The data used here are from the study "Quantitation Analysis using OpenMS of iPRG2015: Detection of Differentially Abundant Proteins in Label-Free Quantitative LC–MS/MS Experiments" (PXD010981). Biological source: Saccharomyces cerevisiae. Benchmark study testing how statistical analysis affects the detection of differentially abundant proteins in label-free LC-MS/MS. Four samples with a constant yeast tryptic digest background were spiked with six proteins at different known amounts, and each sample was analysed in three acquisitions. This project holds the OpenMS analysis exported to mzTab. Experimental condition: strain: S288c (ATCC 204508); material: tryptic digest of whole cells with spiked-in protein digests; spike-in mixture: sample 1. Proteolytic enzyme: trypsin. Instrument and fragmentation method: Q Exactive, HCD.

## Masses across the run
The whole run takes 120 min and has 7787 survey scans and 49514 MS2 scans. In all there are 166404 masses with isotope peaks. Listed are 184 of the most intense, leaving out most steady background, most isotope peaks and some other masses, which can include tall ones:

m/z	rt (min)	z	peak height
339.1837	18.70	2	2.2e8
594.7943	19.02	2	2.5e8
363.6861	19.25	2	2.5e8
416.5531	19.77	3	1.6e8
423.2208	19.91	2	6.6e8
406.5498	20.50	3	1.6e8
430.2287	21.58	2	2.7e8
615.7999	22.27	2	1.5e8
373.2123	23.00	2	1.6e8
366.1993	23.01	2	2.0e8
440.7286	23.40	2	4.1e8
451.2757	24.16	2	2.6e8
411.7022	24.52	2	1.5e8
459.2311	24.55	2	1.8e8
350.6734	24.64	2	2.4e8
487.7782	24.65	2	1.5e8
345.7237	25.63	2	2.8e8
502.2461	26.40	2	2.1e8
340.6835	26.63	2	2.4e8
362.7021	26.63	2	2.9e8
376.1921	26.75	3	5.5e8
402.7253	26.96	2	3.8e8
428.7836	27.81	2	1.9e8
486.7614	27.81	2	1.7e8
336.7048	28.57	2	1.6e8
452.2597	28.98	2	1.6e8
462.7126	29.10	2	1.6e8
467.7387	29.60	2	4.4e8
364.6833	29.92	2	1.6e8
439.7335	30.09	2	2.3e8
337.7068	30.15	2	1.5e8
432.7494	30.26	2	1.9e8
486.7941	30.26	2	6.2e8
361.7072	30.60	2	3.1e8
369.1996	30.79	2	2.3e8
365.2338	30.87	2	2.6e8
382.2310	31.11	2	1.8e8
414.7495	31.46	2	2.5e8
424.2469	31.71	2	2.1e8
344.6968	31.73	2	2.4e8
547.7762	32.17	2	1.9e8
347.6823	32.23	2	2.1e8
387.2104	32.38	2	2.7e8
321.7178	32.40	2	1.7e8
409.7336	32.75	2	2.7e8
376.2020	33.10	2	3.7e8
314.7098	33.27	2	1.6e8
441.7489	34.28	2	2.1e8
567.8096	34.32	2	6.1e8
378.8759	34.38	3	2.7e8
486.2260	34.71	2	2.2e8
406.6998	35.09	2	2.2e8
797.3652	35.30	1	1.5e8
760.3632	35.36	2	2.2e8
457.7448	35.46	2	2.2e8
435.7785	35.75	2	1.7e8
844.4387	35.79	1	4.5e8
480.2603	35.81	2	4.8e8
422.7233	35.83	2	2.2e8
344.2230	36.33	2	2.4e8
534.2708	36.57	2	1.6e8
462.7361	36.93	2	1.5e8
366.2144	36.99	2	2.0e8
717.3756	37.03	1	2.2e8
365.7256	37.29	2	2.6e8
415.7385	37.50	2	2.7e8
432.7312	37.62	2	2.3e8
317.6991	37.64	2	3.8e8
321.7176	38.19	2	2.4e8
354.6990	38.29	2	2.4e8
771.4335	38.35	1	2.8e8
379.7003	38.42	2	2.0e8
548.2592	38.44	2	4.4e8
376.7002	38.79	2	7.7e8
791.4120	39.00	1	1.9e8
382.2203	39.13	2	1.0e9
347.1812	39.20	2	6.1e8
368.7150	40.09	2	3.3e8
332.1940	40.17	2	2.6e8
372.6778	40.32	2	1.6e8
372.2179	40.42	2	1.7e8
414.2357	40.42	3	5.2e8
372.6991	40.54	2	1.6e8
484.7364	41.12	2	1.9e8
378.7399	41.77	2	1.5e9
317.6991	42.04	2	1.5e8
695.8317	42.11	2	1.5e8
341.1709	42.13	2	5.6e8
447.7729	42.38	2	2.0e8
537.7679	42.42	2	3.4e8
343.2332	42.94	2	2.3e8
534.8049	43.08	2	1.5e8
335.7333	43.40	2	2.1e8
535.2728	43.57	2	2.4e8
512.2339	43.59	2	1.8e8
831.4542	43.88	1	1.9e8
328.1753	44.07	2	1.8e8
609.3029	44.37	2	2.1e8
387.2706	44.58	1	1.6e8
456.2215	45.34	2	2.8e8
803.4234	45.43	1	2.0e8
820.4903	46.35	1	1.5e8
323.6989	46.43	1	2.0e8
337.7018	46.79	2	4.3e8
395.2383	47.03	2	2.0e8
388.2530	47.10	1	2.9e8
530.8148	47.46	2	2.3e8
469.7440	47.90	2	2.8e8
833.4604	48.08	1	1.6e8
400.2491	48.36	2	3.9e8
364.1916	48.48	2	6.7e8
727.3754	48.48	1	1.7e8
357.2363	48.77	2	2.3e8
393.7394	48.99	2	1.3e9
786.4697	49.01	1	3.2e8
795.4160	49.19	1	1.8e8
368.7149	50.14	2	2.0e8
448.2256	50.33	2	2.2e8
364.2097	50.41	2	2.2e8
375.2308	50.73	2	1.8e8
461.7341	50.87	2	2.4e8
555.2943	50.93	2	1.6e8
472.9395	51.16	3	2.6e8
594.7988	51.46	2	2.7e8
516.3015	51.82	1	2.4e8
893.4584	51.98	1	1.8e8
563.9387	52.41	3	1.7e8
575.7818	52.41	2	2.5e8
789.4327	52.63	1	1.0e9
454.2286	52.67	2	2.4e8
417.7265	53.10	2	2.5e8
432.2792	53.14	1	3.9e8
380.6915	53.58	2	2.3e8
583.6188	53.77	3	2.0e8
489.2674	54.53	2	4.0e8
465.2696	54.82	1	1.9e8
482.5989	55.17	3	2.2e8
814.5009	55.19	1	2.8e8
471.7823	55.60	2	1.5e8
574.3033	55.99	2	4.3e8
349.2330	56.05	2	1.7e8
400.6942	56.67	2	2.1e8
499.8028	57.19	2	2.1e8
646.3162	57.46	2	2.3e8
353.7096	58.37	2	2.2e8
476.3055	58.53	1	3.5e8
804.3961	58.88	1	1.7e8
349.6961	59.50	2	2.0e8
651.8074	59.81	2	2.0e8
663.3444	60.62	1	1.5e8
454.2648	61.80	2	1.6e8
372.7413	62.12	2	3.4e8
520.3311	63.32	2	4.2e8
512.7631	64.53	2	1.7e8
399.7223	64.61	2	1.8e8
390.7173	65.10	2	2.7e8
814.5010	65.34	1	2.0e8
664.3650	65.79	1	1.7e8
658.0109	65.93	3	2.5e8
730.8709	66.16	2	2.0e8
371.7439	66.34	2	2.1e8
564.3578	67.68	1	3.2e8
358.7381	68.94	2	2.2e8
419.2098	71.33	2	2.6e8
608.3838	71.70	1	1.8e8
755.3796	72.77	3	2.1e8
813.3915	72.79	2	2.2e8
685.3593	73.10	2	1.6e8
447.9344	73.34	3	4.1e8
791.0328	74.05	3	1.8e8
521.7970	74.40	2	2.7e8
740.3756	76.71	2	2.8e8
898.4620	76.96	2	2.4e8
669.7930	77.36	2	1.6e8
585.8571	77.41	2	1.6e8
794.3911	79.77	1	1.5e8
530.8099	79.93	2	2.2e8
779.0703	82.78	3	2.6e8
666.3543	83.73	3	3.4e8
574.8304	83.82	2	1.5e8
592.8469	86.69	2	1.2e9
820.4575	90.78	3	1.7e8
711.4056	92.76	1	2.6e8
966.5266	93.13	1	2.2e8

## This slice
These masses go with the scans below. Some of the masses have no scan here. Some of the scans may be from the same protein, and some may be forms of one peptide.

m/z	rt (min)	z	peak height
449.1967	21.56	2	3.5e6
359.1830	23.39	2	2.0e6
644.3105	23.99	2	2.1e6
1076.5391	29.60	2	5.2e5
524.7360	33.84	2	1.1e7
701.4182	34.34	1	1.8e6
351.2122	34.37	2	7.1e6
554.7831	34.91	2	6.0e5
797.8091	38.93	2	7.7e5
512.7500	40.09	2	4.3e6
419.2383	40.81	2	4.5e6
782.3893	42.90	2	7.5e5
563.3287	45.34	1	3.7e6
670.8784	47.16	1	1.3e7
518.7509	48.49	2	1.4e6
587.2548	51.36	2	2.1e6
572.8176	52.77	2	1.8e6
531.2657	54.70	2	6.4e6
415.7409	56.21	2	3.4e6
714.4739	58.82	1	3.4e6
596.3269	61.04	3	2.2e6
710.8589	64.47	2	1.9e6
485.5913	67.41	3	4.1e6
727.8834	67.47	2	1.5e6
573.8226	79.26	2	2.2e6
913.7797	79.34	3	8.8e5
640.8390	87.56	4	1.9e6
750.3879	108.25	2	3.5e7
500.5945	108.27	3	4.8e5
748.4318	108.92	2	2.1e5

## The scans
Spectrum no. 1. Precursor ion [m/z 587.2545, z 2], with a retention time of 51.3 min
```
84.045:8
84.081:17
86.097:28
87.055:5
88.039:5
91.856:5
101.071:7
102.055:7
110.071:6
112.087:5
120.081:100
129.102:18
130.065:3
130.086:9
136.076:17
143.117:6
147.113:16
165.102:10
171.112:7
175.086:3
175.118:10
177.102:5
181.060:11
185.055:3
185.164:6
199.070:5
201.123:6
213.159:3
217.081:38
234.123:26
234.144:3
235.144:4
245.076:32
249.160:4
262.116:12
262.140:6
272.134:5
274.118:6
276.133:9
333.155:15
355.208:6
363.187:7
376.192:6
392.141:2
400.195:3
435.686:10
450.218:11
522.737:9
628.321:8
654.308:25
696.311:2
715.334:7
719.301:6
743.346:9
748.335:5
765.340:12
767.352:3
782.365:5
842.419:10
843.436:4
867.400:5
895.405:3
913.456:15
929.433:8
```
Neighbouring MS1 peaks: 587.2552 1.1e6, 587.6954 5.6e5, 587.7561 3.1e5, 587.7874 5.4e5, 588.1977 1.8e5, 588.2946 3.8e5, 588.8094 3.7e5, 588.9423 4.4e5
Interpreted peaks:
y1 +K	147.11
y2 +D	262.14
y3 +T	363.19
y4 +S	450.22
y6 +GF	654.31
y7 +Q	782.37
y8 +F	929.43
b2 +DE	245.08
b3 +F	392.14
y1-H2O	129.10
y1-NH3	130.09
y7-NH3	765.34
a1	88.04
a2	217.08
internal FQ	276.13
internal FQG	333.16
E-H2O immonium	84.05
K-NH3 immonium	84.08
Q immonium	101.07
E immonium	102.06
F immonium	120.08
Likeliest peptide: DEFQGFSTDK
Confidence: firm
Protein: Vacuolar protein sorting-associated protein 5 (VPS5, Q92331)

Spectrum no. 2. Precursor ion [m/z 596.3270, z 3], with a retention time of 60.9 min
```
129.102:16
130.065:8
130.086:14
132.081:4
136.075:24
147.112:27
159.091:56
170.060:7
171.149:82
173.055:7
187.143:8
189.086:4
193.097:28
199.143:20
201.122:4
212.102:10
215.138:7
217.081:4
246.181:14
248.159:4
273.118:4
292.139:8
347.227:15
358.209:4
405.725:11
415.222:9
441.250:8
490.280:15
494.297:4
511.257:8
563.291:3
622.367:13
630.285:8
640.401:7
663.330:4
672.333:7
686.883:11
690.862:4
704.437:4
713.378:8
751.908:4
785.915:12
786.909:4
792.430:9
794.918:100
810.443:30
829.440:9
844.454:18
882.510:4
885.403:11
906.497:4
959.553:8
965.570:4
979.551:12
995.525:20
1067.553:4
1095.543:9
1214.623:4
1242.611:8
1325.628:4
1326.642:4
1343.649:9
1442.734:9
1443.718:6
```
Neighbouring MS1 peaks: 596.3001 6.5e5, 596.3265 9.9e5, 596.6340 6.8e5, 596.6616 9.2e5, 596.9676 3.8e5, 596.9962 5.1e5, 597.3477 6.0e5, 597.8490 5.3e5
Interpreted peaks:
y1 +K	147.11
y2 +V	246.18
y3 +T	347.23
y4 +F	494.30
y6 +PL	704.44
y9 +PGT	959.55
y11²⁺ +QR	622.37
y12²⁺ +E	686.88
y14²⁺ +SE	794.92
y15²⁺ +V	844.45
b2 +VV	199.14
b4 +SE	415.22
y1-H2O	129.10
y1-NH3	130.09
y14-H2O²⁺	785.92
a2	171.15
internal SE-CO	189.09
internal TV	201.12
internal SE	217.08
Likeliest peptide: VVSEEQRPGTPLFTVK
Confidence: firm
Protein: Elongation factor 2 (EFT1, P32324)

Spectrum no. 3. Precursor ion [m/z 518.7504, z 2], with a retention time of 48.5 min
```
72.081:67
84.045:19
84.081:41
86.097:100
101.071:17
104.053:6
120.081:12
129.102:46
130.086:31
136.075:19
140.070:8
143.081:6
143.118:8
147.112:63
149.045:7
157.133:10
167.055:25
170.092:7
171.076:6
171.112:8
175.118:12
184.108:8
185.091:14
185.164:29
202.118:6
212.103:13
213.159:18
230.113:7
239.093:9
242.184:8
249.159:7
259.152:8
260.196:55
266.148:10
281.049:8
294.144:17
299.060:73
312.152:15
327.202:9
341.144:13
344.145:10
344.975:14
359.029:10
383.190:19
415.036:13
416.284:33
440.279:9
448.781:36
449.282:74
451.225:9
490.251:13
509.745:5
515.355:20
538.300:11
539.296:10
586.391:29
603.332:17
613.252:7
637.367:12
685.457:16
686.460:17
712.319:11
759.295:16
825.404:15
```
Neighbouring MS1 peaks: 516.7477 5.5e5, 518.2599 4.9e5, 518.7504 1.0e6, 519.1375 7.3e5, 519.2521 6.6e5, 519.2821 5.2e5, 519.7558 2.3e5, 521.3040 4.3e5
Interpreted peaks:
y1 +K	147.11
y2 +I	260.20
y4 +DD	490.25
y5 +I	603.33
y1-H2O	129.10
y1-NH3	130.09
b7-H2O	759.30
a1	101.07
prec-H2O²⁺	509.75
internal IDD	344.15
Q-NH3 immonium	84.05
K-NH3 immonium	84.08
L/I immonium	86.10
M immonium	104.05
Likeliest peptide: QSSMIDDIK
Confidence: firm
Protein: Vacuolar-sorting protein BRO1 (BRO1, P48582)

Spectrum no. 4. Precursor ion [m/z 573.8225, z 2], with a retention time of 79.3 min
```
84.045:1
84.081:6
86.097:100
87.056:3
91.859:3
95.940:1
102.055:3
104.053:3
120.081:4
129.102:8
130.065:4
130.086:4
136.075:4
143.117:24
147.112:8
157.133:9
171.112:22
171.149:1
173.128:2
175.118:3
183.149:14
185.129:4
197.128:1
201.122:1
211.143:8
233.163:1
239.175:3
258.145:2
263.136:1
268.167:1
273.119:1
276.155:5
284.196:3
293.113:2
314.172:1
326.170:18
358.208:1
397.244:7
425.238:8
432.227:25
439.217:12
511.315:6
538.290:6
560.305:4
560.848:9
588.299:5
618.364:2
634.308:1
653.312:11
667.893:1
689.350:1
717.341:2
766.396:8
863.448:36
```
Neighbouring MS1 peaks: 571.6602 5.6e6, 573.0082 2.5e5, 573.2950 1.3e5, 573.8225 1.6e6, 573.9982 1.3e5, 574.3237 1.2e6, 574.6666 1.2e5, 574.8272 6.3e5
Interpreted peaks:
y1 +K	147.11
y2 +E	276.16
y3 +Y	439.22
y4 +V	538.29
y5 +D	653.31
y6 +L	766.40
y7 +P	863.45
y7²⁺	432.23
b2 +GI	171.11
b3 +I	284.20
y1-H2O	129.10
y1-NH3	130.09
y2-H2O	258.15
a2	143.12
internal IP-CO	183.15
internal IP	211.14
internal VY	263.14
internal YE	293.11
internal PLD	326.17
internal PLDV	425.24
internal PLDVY	588.30
internal PLDVYE	717.34
E-H2O immonium	84.05
K-NH3 immonium	84.08
L/I immonium	86.10
E immonium	102.06
Y immonium	136.08
Likeliest peptide: GIIPLDVYEK
Confidence: firm
Protein: Vacuolar-sorting protein BRO1 (BRO1, P48582)

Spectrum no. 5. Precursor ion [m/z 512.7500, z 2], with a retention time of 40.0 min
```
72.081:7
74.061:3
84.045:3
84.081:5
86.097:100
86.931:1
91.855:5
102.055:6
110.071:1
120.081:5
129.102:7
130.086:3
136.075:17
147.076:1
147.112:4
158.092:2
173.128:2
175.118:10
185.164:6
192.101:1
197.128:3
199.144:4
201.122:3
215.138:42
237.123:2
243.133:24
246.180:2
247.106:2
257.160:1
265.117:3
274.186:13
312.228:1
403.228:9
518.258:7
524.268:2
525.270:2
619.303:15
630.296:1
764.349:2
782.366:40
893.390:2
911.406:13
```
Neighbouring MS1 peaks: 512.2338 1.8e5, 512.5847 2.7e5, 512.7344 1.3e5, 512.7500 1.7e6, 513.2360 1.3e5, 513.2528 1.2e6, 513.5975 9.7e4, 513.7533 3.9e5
Interpreted peaks:
y1 +R	175.12
y2 +V	274.19
y3 +E	403.23
y4 +D	518.26
y5 +T	619.30
y6 +Y	782.37
y7 +E	911.41
b2 +IE	243.13
y1-NH3	158.09
y2-NH3	257.16
y6-H2O	764.35
y7-H2O	893.39
a2	215.14
internal YT-CO	237.12
internal YT-H2O	247.11
internal YT	265.12
V immonium	72.08
T immonium	74.06
E-H2O immonium	84.05
L/I immonium	86.10
E immonium	102.06
Y immonium	136.08
Likeliest peptide: IEYTDEVR
Confidence: firm
Protein: Elongation factor 1 alpha-like protein (HBS1, P32769)

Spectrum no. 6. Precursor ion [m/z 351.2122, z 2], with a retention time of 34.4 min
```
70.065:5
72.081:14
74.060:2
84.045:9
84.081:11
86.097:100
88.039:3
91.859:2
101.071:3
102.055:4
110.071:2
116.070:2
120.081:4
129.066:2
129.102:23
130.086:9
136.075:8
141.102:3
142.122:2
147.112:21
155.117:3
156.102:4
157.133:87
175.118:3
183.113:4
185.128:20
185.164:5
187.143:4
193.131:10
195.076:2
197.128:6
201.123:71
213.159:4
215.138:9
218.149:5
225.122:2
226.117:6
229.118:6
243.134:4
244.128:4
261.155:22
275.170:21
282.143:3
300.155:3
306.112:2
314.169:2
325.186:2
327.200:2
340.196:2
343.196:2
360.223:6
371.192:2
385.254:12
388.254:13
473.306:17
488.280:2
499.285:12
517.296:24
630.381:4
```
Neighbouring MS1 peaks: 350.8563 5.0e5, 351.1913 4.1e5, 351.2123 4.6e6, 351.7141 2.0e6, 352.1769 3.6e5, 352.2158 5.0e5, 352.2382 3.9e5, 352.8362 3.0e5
Interpreted peaks:
y1 +K	147.11
y2 +A	218.15
y3 +G	275.17
y4 +I	388.25
y5 +E	517.30
y6 +L	630.38
b2 +AL	185.13
b3 +E	314.17
y1-H2O	129.10
y1-NH3	130.09
y2-NH3	201.12
y5-H2O	499.29
a2	157.13
internal GA-CO	101.07
internal GA	129.07
internal LE-CO	215.14
internal LE-H2O	225.12
internal LE	243.13
internal EIG-H2O	282.14
internal EIG	300.16
internal EIGA	371.19
E-H2O immonium	84.05
K-NH3 immonium	84.08
L/I immonium	86.10
E immonium	102.06
Likeliest peptide: ALEIGAK
Confidence: firm
Protein: Multifunctional tryptophan biosynthesis protein (TRP3, P00937)

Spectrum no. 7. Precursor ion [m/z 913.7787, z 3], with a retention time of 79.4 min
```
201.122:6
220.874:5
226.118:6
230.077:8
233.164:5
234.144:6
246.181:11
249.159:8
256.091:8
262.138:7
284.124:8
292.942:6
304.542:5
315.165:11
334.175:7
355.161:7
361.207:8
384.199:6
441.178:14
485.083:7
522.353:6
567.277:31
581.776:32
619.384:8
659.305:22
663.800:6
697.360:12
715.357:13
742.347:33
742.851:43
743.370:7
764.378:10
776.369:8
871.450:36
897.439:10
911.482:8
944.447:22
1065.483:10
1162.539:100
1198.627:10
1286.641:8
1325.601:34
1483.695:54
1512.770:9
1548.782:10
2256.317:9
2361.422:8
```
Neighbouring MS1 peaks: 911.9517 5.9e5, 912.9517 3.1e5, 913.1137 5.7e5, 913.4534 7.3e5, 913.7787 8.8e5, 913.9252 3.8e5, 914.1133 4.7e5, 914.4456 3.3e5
Interpreted peaks:
y2 +DK	262.14
y3 +V	361.21
y9	1065.48
y10 +P	1162.54
y10²⁺	581.78
y11 +Y	1325.60
b7	715.36
internal PGE	284.12
Likeliest peptide: LESGSIQPGESLTIYPSEQSC[+57.0215]IVDK picked at isotope +2
Confidence: good
Protein: Elongation factor 1 alpha-like protein (HBS1, P32769)

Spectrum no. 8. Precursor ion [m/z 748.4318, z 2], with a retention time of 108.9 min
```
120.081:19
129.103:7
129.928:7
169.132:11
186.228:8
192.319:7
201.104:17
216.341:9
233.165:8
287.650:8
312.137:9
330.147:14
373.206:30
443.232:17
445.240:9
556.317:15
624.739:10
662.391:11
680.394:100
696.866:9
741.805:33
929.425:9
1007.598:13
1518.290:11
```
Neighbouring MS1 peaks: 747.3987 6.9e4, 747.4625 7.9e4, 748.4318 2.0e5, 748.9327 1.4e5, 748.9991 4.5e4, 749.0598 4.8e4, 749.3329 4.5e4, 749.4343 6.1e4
Interpreted peaks:
y3 +PEK	373.21
y6 +PPI	680.39
y9 +TLI	1007.60
y1-H2O	129.10
y6-H2O	662.39
a2	233.17
internal PMT-H2O	312.14
internal PMT	330.15
internal PMTL	443.23
internal PMTLI	556.32
F immonium	120.08
Likeliest peptide: LFPMTLIPPIPEK
Confidence: fair
Protein: Autophagy-related protein 20 (ATG20, Q07528), if the peptide is right

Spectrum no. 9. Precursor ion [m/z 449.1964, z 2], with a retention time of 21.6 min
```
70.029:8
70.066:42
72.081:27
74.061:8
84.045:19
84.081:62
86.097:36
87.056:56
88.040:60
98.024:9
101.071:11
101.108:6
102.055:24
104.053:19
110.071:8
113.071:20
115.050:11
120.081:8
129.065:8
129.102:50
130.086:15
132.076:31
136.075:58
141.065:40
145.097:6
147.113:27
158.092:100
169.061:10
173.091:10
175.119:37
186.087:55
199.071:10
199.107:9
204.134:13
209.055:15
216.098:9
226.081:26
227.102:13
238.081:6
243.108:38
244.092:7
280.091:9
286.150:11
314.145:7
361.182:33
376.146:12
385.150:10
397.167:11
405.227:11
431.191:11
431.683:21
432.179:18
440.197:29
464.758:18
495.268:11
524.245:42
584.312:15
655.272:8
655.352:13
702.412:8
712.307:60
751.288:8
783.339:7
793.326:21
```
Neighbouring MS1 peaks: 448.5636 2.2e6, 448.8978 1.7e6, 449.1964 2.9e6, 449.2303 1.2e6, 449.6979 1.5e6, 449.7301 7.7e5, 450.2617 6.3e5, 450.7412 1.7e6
Interpreted peaks:
y1 +R	175.12
y3 +GE	361.18
y4 +Y	524.25
y6 +GM	712.31
y7 +A	783.34
b2 +NA	186.09
b3 +G	243.11
y2-H2O	286.15
b2-NH3	169.06
b3-NH3	226.08
a1	87.06
a2	158.09
internal AG-CO	101.07
internal AG	129.07
E-H2O immonium	84.05
E immonium	102.06
M immonium	104.05
Y immonium	136.08
Likeliest peptide: NAGMYGER
Confidence: firm
Protein: Aspartate aminotransferase, cytoplasmic (AAT2, P23542)

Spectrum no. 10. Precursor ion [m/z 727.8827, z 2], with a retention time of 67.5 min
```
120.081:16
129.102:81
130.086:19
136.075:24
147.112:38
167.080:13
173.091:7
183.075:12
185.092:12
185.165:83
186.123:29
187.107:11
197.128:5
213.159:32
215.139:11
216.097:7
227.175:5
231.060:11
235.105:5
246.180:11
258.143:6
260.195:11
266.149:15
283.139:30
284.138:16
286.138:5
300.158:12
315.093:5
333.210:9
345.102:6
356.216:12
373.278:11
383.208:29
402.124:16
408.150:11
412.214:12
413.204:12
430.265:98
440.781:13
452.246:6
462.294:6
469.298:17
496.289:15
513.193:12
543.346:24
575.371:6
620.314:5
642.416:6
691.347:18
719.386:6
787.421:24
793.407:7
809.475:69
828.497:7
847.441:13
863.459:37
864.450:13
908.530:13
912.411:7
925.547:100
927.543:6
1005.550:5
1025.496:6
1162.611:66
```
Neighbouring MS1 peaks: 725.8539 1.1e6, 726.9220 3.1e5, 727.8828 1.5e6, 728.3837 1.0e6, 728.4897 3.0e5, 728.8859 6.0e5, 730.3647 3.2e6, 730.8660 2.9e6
Interpreted peaks:
y1 +K	147.11
y2 +V	246.18
y3 +S	333.21
y4 +P	430.27
y5 +L	543.35
y6 +V	642.42
y7 +W	828.50
y8 +P	925.55
b2 +DD	231.06
b3 +N	345.10
b4 +G	402.12
b8	912.41
b9 +L	1025.50
y1-H2O	129.10
y1-NH3	130.09
y8-NH3	908.53
b5-NH3	513.19
internal PWV	383.21
internal PWVL	496.29
Likeliest peptide: DDNGKPWVLPSVK
Confidence: firm
Protein: Aspartate aminotransferase, cytoplasmic (AAT2, P23542)

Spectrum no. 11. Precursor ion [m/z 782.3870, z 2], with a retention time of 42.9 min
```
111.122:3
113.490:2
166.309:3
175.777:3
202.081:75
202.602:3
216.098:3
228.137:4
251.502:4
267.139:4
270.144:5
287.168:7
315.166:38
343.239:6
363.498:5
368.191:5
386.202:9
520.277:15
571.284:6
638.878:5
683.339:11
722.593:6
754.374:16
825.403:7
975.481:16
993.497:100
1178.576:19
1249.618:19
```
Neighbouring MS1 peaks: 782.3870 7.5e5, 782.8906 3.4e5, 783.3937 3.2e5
Interpreted peaks:
y5	520.28
y6 +Y	683.34
y7 +A	754.37
y8 +A	825.40
y10 +PA	993.50
y12 +GQ	1178.58
y13 +A	1249.62
b2 +SN	202.08
b3 +L	315.17
b4 +A	386.20
b6 +GQ	571.28
y10-H2O	975.48
b4-H2O	368.19
a3	287.17
internal TN	216.10
Likeliest peptide: SNLAGQPAAAYTNTGK
Confidence: firm
Protein: WD repeat-containing protein YMR102C (YMR102C, Q03177)

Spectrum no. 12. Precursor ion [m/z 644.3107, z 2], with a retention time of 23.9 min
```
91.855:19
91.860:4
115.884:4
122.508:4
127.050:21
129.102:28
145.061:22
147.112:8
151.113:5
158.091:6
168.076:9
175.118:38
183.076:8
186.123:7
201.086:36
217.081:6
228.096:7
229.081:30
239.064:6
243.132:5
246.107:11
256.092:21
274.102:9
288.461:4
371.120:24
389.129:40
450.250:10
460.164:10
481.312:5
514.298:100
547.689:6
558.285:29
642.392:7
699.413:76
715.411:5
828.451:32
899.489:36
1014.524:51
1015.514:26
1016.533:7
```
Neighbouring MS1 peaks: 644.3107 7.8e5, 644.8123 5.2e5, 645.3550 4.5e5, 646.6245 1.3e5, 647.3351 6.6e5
Interpreted peaks:
y1 +R	175.12
y4 +PLE	514.30
y5 +K	642.39
y6 +G	699.41
y7 +E	828.45
y8 +A	899.49
y8²⁺	450.25
y9 +D	1014.52
y10²⁺ +T	558.29
b2 +[+57.0215]-DT	274.10
b3 +D	389.13
b4 +A	460.16
y1-NH3	158.09
b2-H2O	256.09
b3-H2O	371.12
a1	145.06
a2	246.11
internal AE-H2O	183.08
internal GK	186.12
internal AE	201.09
internal TD	217.08
internal LE	243.13
Likeliest peptide: [+57.0215]-DTDAEGKPLER
Confidence: good
Protein: Elongation factor 2 (EFT1, P32324)

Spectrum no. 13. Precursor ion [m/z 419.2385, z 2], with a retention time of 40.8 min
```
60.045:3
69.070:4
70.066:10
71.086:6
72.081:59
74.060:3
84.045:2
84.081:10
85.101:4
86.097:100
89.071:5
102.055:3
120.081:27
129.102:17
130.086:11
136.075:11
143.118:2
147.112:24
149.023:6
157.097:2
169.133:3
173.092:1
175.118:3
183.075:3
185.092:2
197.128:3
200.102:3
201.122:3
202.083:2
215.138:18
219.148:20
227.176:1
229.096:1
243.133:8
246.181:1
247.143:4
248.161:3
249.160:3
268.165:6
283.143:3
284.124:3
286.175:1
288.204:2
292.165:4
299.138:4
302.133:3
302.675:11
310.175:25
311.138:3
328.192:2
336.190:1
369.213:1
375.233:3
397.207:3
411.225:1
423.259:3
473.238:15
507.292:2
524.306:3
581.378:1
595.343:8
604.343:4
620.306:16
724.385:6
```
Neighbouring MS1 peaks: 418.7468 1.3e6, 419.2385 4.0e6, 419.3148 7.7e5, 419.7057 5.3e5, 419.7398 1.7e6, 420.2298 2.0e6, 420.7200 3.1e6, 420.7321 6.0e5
Interpreted peaks:
y1 +K	147.11
y2 +Y	310.18
y3 +I	423.26
y4 +T	524.31
y5 +A	595.34
y6 +E	724.39
b2 +IE	243.13
y1-H2O	129.10
y1-NH3	130.09
y2-H2O	292.17
b4-H2O	397.21
a2	215.14
a3	286.18
internal AT	173.09
internal EAT-H2O	284.12
internal EAT	302.13
T immonium	74.06
E-H2O immonium	84.05
K-NH3 immonium	84.08
L/I immonium	86.10
E immonium	102.06
Y immonium	136.08
Likeliest peptide: IEATIYK
Confidence: firm
Protein: Vacuolar-sorting protein BRO1 (BRO1, P48582)

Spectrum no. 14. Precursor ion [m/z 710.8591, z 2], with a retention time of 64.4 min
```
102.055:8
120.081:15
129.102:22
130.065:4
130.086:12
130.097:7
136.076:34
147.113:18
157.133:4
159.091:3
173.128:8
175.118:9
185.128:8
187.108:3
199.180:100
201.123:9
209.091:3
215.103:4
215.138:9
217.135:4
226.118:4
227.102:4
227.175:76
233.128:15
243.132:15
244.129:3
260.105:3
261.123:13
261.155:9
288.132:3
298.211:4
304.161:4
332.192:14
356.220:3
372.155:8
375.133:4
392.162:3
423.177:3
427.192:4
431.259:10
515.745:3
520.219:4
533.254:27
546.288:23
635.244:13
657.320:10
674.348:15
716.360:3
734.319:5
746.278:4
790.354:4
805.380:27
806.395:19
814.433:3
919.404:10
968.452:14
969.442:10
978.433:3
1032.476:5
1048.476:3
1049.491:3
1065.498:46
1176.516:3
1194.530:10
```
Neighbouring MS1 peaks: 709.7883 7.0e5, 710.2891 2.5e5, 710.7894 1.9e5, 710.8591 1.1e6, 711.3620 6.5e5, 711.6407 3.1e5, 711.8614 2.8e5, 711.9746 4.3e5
Interpreted peaks:
y1 +K	147.11
y2 +N	261.16
y3 +A	332.19
y4 +V	431.26
y5 +D	546.29
y6 +Q	674.35
y7 +M	805.38
y8 +Y	968.45
y9 +P	1065.50
y9²⁺	533.25
y10 +E	1194.53
b2 +IL	227.18
b3 +E	356.22
y1-H2O	129.10
y1-NH3	130.09
y2-NH3	244.13
y6-NH3	657.32
y9-NH3	1048.48
y10-H2O	1176.52
a2	199.18
internal DV-CO	187.11
internal EP-H2O	209.09
internal DV	215.10
internal LE-CO	215.14
internal EP	227.10
internal PY-CO	233.13
internal LE	243.13
internal MQ	260.11
internal PY	261.12
internal MQD	375.13
internal PYM	392.16
internal PYMQ	520.22
internal PYMQD	635.24
internal PYMQDV	734.32
E immonium	102.06
Y immonium	136.08
Likeliest peptide: ILEPYMQDVANK
Confidence: firm
Protein: Vacuolar-sorting protein BRO1 (BRO1, P48582)

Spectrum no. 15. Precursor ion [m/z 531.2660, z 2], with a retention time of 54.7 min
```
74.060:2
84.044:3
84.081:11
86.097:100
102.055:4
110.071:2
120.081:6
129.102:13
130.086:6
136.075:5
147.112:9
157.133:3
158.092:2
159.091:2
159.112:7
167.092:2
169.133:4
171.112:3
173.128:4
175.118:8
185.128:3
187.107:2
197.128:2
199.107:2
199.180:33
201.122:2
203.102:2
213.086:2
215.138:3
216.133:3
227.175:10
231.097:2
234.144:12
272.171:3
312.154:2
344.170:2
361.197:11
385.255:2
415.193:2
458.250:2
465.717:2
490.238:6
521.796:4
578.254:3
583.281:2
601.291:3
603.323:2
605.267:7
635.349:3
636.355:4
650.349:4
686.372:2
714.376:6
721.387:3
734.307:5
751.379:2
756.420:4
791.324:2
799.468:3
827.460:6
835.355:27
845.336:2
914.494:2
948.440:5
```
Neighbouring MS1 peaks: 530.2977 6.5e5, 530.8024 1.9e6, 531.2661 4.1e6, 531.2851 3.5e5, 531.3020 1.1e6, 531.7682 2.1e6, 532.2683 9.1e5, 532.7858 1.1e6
Interpreted peaks:
y1 +R	175.12
y2 +W	361.20
y3 +E	490.24
y4 +D	605.27
y5 +E	734.31
y6 +T	835.36
y7 +L	948.44
b2 +IL	227.18
y1-NH3	158.09
y2-NH3	344.17
y7-H2O²⁺	465.72
a2	199.18
internal LT-H2O	197.13
internal TE-CO	203.10
internal TE-H2O	213.09
internal LT	215.14
internal TE	231.10
T immonium	74.06
E-H2O immonium	84.04
L/I immonium	86.10
E immonium	102.06
W immonium	159.09
Likeliest peptide: ILTEDEWR
Confidence: firm
Protein: Cyclin-dependent kinases regulatory subunit (CKS1, P20486)

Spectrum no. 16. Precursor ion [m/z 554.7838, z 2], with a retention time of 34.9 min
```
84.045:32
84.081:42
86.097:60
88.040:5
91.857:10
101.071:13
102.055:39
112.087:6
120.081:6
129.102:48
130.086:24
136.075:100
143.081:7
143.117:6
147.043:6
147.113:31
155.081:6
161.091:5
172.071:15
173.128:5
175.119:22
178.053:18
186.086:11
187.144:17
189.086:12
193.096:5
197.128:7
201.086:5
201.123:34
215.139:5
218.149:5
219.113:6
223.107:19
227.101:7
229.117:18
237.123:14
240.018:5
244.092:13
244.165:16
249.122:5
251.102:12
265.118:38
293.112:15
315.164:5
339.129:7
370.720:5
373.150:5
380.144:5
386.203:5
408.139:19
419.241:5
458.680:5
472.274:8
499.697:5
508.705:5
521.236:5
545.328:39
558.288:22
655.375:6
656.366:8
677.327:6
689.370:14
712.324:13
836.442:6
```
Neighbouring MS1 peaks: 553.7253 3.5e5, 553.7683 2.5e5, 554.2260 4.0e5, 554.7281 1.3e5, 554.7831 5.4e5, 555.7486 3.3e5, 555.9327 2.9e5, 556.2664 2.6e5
Interpreted peaks:
y1 +K	147.11
y5	545.33
y7 +YQ	836.44
b2 +GN	172.07
y1-H2O	129.10
y1-NH3	130.09
y6-H2O	655.38
y6-NH3	656.37
Q-NH3 immonium	84.05
K-NH3 immonium	84.08
L/I immonium	86.10
Q immonium	101.07
Y immonium	136.08
Likeliest peptide: GNTYQPSTLK
Confidence: fair
Protein: Large ribosomal subunit protein bL34m (YDR115W, Q04598), if the peptide is right

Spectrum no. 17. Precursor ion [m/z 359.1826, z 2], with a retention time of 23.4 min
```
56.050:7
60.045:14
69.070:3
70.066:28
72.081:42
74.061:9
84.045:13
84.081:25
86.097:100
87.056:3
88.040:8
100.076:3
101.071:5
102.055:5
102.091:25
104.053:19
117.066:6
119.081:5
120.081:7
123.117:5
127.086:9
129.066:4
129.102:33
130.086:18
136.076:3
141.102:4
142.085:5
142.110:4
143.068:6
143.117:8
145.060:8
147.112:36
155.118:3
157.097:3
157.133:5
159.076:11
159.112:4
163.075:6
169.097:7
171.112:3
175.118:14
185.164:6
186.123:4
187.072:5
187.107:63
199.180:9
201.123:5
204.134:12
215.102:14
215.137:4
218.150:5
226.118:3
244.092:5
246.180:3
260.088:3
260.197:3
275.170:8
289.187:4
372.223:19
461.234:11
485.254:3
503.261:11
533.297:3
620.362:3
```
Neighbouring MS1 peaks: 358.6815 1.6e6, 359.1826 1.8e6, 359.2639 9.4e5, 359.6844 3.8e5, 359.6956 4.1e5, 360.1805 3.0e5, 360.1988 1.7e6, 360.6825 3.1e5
Interpreted peaks:
y1 +K	147.11
y2 +G	204.13
y3 +A	275.17
y4 +P	372.22
y5 +M	503.26
b2 +DV	215.10
y1-H2O	129.10
y1-NH3	130.09
y2-H2O	186.12
a1	88.04
a2	187.11
internal PAG	226.12
P immonium	70.07
V immonium	72.08
K-NH3 immonium	84.08
M immonium	104.05
Likeliest peptide: DVMPAGK
Confidence: firm
Protein: L-2-aminoadipate reductase (LYS2, P07702)

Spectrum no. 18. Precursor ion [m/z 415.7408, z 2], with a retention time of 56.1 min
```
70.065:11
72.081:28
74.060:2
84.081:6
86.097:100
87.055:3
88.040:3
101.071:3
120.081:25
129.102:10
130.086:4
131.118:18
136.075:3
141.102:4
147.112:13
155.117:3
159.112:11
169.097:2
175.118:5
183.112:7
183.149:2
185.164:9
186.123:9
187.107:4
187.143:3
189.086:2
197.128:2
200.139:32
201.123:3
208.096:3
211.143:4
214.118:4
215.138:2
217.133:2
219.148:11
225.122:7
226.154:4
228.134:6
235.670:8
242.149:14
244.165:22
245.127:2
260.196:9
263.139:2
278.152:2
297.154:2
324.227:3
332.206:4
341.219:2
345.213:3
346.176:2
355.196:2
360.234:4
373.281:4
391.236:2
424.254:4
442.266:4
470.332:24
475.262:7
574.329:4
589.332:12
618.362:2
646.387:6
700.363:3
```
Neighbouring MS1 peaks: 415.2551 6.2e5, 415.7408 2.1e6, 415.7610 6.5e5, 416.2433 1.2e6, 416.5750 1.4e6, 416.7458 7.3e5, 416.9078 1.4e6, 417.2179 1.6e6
Interpreted peaks:
y1 +K	147.11
y2 +P	244.17
y3 +T	345.21
y4 +P	442.27
y5 +F	589.33
b2 +LQ	242.15
y1-H2O	129.10
y1-NH3	130.09
y2-H2O	226.15
y4-H2O	424.25
y6-NH3	700.36
b2-NH3	225.12
internal FP-CO	217.13
internal FP	245.13
internal FPT	346.18
P immonium	70.07
T immonium	74.06
K-NH3 immonium	84.08
L/I immonium	86.10
Q immonium	101.07
F immonium	120.08
Likeliest peptide: LQFPTPK
Confidence: firm
Protein: L-2-aminoadipate reductase (LYS2, P07702)

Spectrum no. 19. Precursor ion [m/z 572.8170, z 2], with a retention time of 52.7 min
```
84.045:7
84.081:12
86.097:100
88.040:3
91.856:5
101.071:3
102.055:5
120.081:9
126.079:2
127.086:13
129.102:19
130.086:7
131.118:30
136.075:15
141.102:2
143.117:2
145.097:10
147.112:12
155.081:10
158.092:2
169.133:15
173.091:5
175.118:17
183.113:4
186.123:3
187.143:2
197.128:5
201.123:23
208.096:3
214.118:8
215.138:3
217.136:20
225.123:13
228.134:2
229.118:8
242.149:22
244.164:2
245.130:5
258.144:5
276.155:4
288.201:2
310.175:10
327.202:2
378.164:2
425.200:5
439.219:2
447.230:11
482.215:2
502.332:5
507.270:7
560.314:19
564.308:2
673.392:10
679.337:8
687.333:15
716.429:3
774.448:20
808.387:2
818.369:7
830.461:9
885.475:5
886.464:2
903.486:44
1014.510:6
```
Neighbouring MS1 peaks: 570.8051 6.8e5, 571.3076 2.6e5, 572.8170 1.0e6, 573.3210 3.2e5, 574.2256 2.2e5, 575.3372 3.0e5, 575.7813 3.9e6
Interpreted peaks:
y1 +R	175.12
y4 +NSA	447.23
y5 +L	560.31
y6 +L	673.39
y7 +T	774.45
y8 +E	903.49
b2 +LQ	242.15
y1-NH3	158.09
y8-H2O	885.48
y8-NH3	886.46
y9-NH3	1014.51
y9-H2O²⁺	507.27
b2-NH3	225.12
prec-NH3²⁺	564.31
internal TL-CO	187.14
internal TL-H2O	197.13
internal TL	215.14
internal LN	228.13
E-H2O immonium	84.05
L/I immonium	86.10
Q immonium	101.07
E immonium	102.06
Likeliest peptide: LQETLLNSAR
Confidence: good
Protein: Transcriptional regulatory protein RXT3 (RXT3, Q07458)

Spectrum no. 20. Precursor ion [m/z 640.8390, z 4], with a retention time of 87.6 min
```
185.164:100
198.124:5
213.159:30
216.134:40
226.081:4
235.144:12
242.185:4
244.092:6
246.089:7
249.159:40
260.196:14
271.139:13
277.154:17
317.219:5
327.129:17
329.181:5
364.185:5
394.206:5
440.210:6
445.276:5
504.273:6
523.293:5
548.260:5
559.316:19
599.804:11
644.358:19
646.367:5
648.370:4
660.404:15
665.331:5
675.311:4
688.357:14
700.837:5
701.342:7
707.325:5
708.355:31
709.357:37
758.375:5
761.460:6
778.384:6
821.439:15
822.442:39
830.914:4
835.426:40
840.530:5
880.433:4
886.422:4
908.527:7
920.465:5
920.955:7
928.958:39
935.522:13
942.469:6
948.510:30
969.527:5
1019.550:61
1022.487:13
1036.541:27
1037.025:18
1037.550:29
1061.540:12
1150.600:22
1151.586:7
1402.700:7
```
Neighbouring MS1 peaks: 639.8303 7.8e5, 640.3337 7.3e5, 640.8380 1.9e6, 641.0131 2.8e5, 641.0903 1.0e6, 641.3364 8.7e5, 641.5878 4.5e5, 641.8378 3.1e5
Interpreted peaks:
y2 +LK	260.20
y3 +G	317.22
y4 +Q	445.28
y5 +N	559.32
y6 +E	688.36
y7 +F	835.43
y8 +I	948.51
y9 +A	1019.55
y10 +M	1150.60
y12²⁺ +NH	701.34
y15²⁺ +TWA	880.43
y16²⁺ +P	928.96
y18²⁺ +SK	1036.54
b2 +LV	213.16
y2-H2O	242.19
a2	185.16
internal SK-H2O	198.12
internal SK	216.13
internal EN-H2O	226.08
internal EN	244.09
internal YL-CO	249.16
internal YL	277.15
internal YLS	364.19
internal PTWANH	707.33
Likeliest peptide: LVYLSKPTWANHMAIFENQGLK
Confidence: firm
Protein: Aspartate aminotransferase, cytoplasmic (AAT2, P23542)

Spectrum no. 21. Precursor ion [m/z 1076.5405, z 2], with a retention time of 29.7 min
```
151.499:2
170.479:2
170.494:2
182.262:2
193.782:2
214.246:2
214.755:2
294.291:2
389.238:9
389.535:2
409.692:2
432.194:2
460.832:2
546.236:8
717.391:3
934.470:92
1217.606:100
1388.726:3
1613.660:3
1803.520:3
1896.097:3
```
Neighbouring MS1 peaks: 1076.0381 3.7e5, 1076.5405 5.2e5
Interpreted peaks: none made
Likeliest peptide: no reliable match

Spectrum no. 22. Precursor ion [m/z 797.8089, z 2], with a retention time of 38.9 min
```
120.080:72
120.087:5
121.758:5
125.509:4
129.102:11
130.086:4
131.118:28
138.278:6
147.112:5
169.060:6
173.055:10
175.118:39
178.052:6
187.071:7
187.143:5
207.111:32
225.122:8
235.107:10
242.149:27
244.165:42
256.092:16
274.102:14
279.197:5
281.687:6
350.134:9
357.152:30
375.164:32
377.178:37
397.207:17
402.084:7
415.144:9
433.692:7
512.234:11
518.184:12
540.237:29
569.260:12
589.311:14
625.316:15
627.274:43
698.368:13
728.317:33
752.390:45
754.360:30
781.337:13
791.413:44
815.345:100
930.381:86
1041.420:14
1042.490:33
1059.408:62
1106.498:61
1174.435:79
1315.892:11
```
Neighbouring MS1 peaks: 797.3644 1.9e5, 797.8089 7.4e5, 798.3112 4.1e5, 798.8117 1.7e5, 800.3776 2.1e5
Interpreted peaks:
y1 +R	175.12
y3 +SD	377.18
y4 +Y	540.24
y5 +S	627.27
y6 +T	728.32
y7 +S	815.35
y8 +D	930.38
y9 +E	1059.41
y10 +D	1174.44
b2 +EG	187.07
b3 +S	274.10
y9-H2O	1041.42
b2-H2O	169.06
b3-H2O	256.09
b5-H2O	518.18
internal SF-CO	207.11
internal SF	235.11
internal SFD	350.13
F immonium	120.08
Likeliest peptide: EGSFDEDSTSYSDR
Confidence: firm
Protein: Transcriptional regulatory protein RXT3 (RXT3, Q07458)

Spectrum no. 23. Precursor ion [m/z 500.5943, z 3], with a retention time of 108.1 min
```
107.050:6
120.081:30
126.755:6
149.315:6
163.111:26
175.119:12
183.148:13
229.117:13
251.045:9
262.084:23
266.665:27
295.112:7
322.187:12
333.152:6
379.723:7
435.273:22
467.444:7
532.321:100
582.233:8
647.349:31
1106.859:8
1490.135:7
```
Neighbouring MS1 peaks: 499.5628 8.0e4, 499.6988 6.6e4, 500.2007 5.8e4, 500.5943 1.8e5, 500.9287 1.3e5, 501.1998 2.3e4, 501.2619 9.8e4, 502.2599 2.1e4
Interpreted peaks:
y1 +R	175.12
y2 +F	322.19
y3 +I	435.27
y4 +P	532.32
y4²⁺	266.67
y5 +D	647.35
b3 +AFN	333.15
internal LD	229.12
internal NM[+15.9949]	262.08
internal M[+15.9949]F	295.11
F immonium	120.08
Likeliest peptide: AFNM[+15.9949]FILDPIFR
Confidence: firm
Protein: Elongation factor 2 (EFT1, P32324)

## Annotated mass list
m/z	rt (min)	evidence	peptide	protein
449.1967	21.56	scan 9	NAGMYGER	AAT2
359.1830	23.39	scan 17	DVMPAGK	LYS2
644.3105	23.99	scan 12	[+57.0215]-DTDAEGKPLER	EFT1
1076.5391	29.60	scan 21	unlabelled	-
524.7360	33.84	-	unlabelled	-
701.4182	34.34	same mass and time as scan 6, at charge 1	ALEIGAK	TRP3
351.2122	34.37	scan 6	ALEIGAK	TRP3
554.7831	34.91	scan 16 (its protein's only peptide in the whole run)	GNTYQPSTLK (uncertain)	YDR115W, if the peptide is right (rests on one peptide)
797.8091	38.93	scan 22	EGSFDEDSTSYSDR	RXT3
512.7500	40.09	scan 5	IEYTDEVR	HBS1
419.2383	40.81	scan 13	IEATIYK	BRO1
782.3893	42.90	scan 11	SNLAGQPAAAYTNTGK	YMR102C
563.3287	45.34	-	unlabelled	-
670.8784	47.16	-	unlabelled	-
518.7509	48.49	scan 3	QSSMIDDIK	BRO1
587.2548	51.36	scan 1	DEFQGFSTDK	VPS5
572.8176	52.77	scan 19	LQETLLNSAR	RXT3
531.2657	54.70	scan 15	ILTEDEWR	CKS1
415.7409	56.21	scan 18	LQFPTPK	LYS2
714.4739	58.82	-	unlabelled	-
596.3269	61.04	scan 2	VVSEEQRPGTPLFTVK	EFT1
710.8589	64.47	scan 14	ILEPYMQDVANK	BRO1
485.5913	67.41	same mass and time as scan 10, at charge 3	DDNGKPWVLPSVK	AAT2
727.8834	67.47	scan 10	DDNGKPWVLPSVK	AAT2
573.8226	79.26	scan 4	GIIPLDVYEK	BRO1
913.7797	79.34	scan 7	LESGSIQPGESLTIYPSEQSC[+57.0215]IVDK picked at isotope +2	HBS1
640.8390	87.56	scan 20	LVYLSKPTWANHMAIFENQGLK	AAT2
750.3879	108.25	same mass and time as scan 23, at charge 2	AFNM[+15.9949]FILDPIFR	EFT1
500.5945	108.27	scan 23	AFNM[+15.9949]FILDPIFR	EFT1
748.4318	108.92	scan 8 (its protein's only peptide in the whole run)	LFPMTLIPPIPEK (uncertain)	ATG20, if the peptide is right (rests on one peptide)

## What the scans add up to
- Scans 2, 12 and 23: 3 peptides of Elongation factor 2 (EFT1, P32324). These scans cover residues 261-283 and 754-769 of its 842 residues.
- Scans 3, 4, 13 and 14: 4 peptides of Vacuolar-sorting protein BRO1 (BRO1, P48582). These scans cover residues 347-358, 365-374 and 619-634 of its 844 residues.
- Scans 5 and 7: 2 peptides of Elongation factor 1 alpha-like protein (HBS1, P32769). These scans cover residues 362-369 and 425-449 of its 611 residues.
- Scans 9, 10 and 20: 3 peptides of Aspartate aminotransferase, cytoplasmic (AAT2, P23542). These scans cover residues 42-54, 127-148 and 256-263 of its 418 residues.
- Scans 17 and 18: 2 peptides of L-2-aminoadipate reductase (LYS2, P07702). These scans cover residues 589-595 and 821-827 of its 1392 residues.
- Scans 19 and 22: 2 peptides of Transcriptional regulatory protein RXT3 (RXT3, Q07458). These scans cover residues 22-31 and 97-110 of its 294 residues.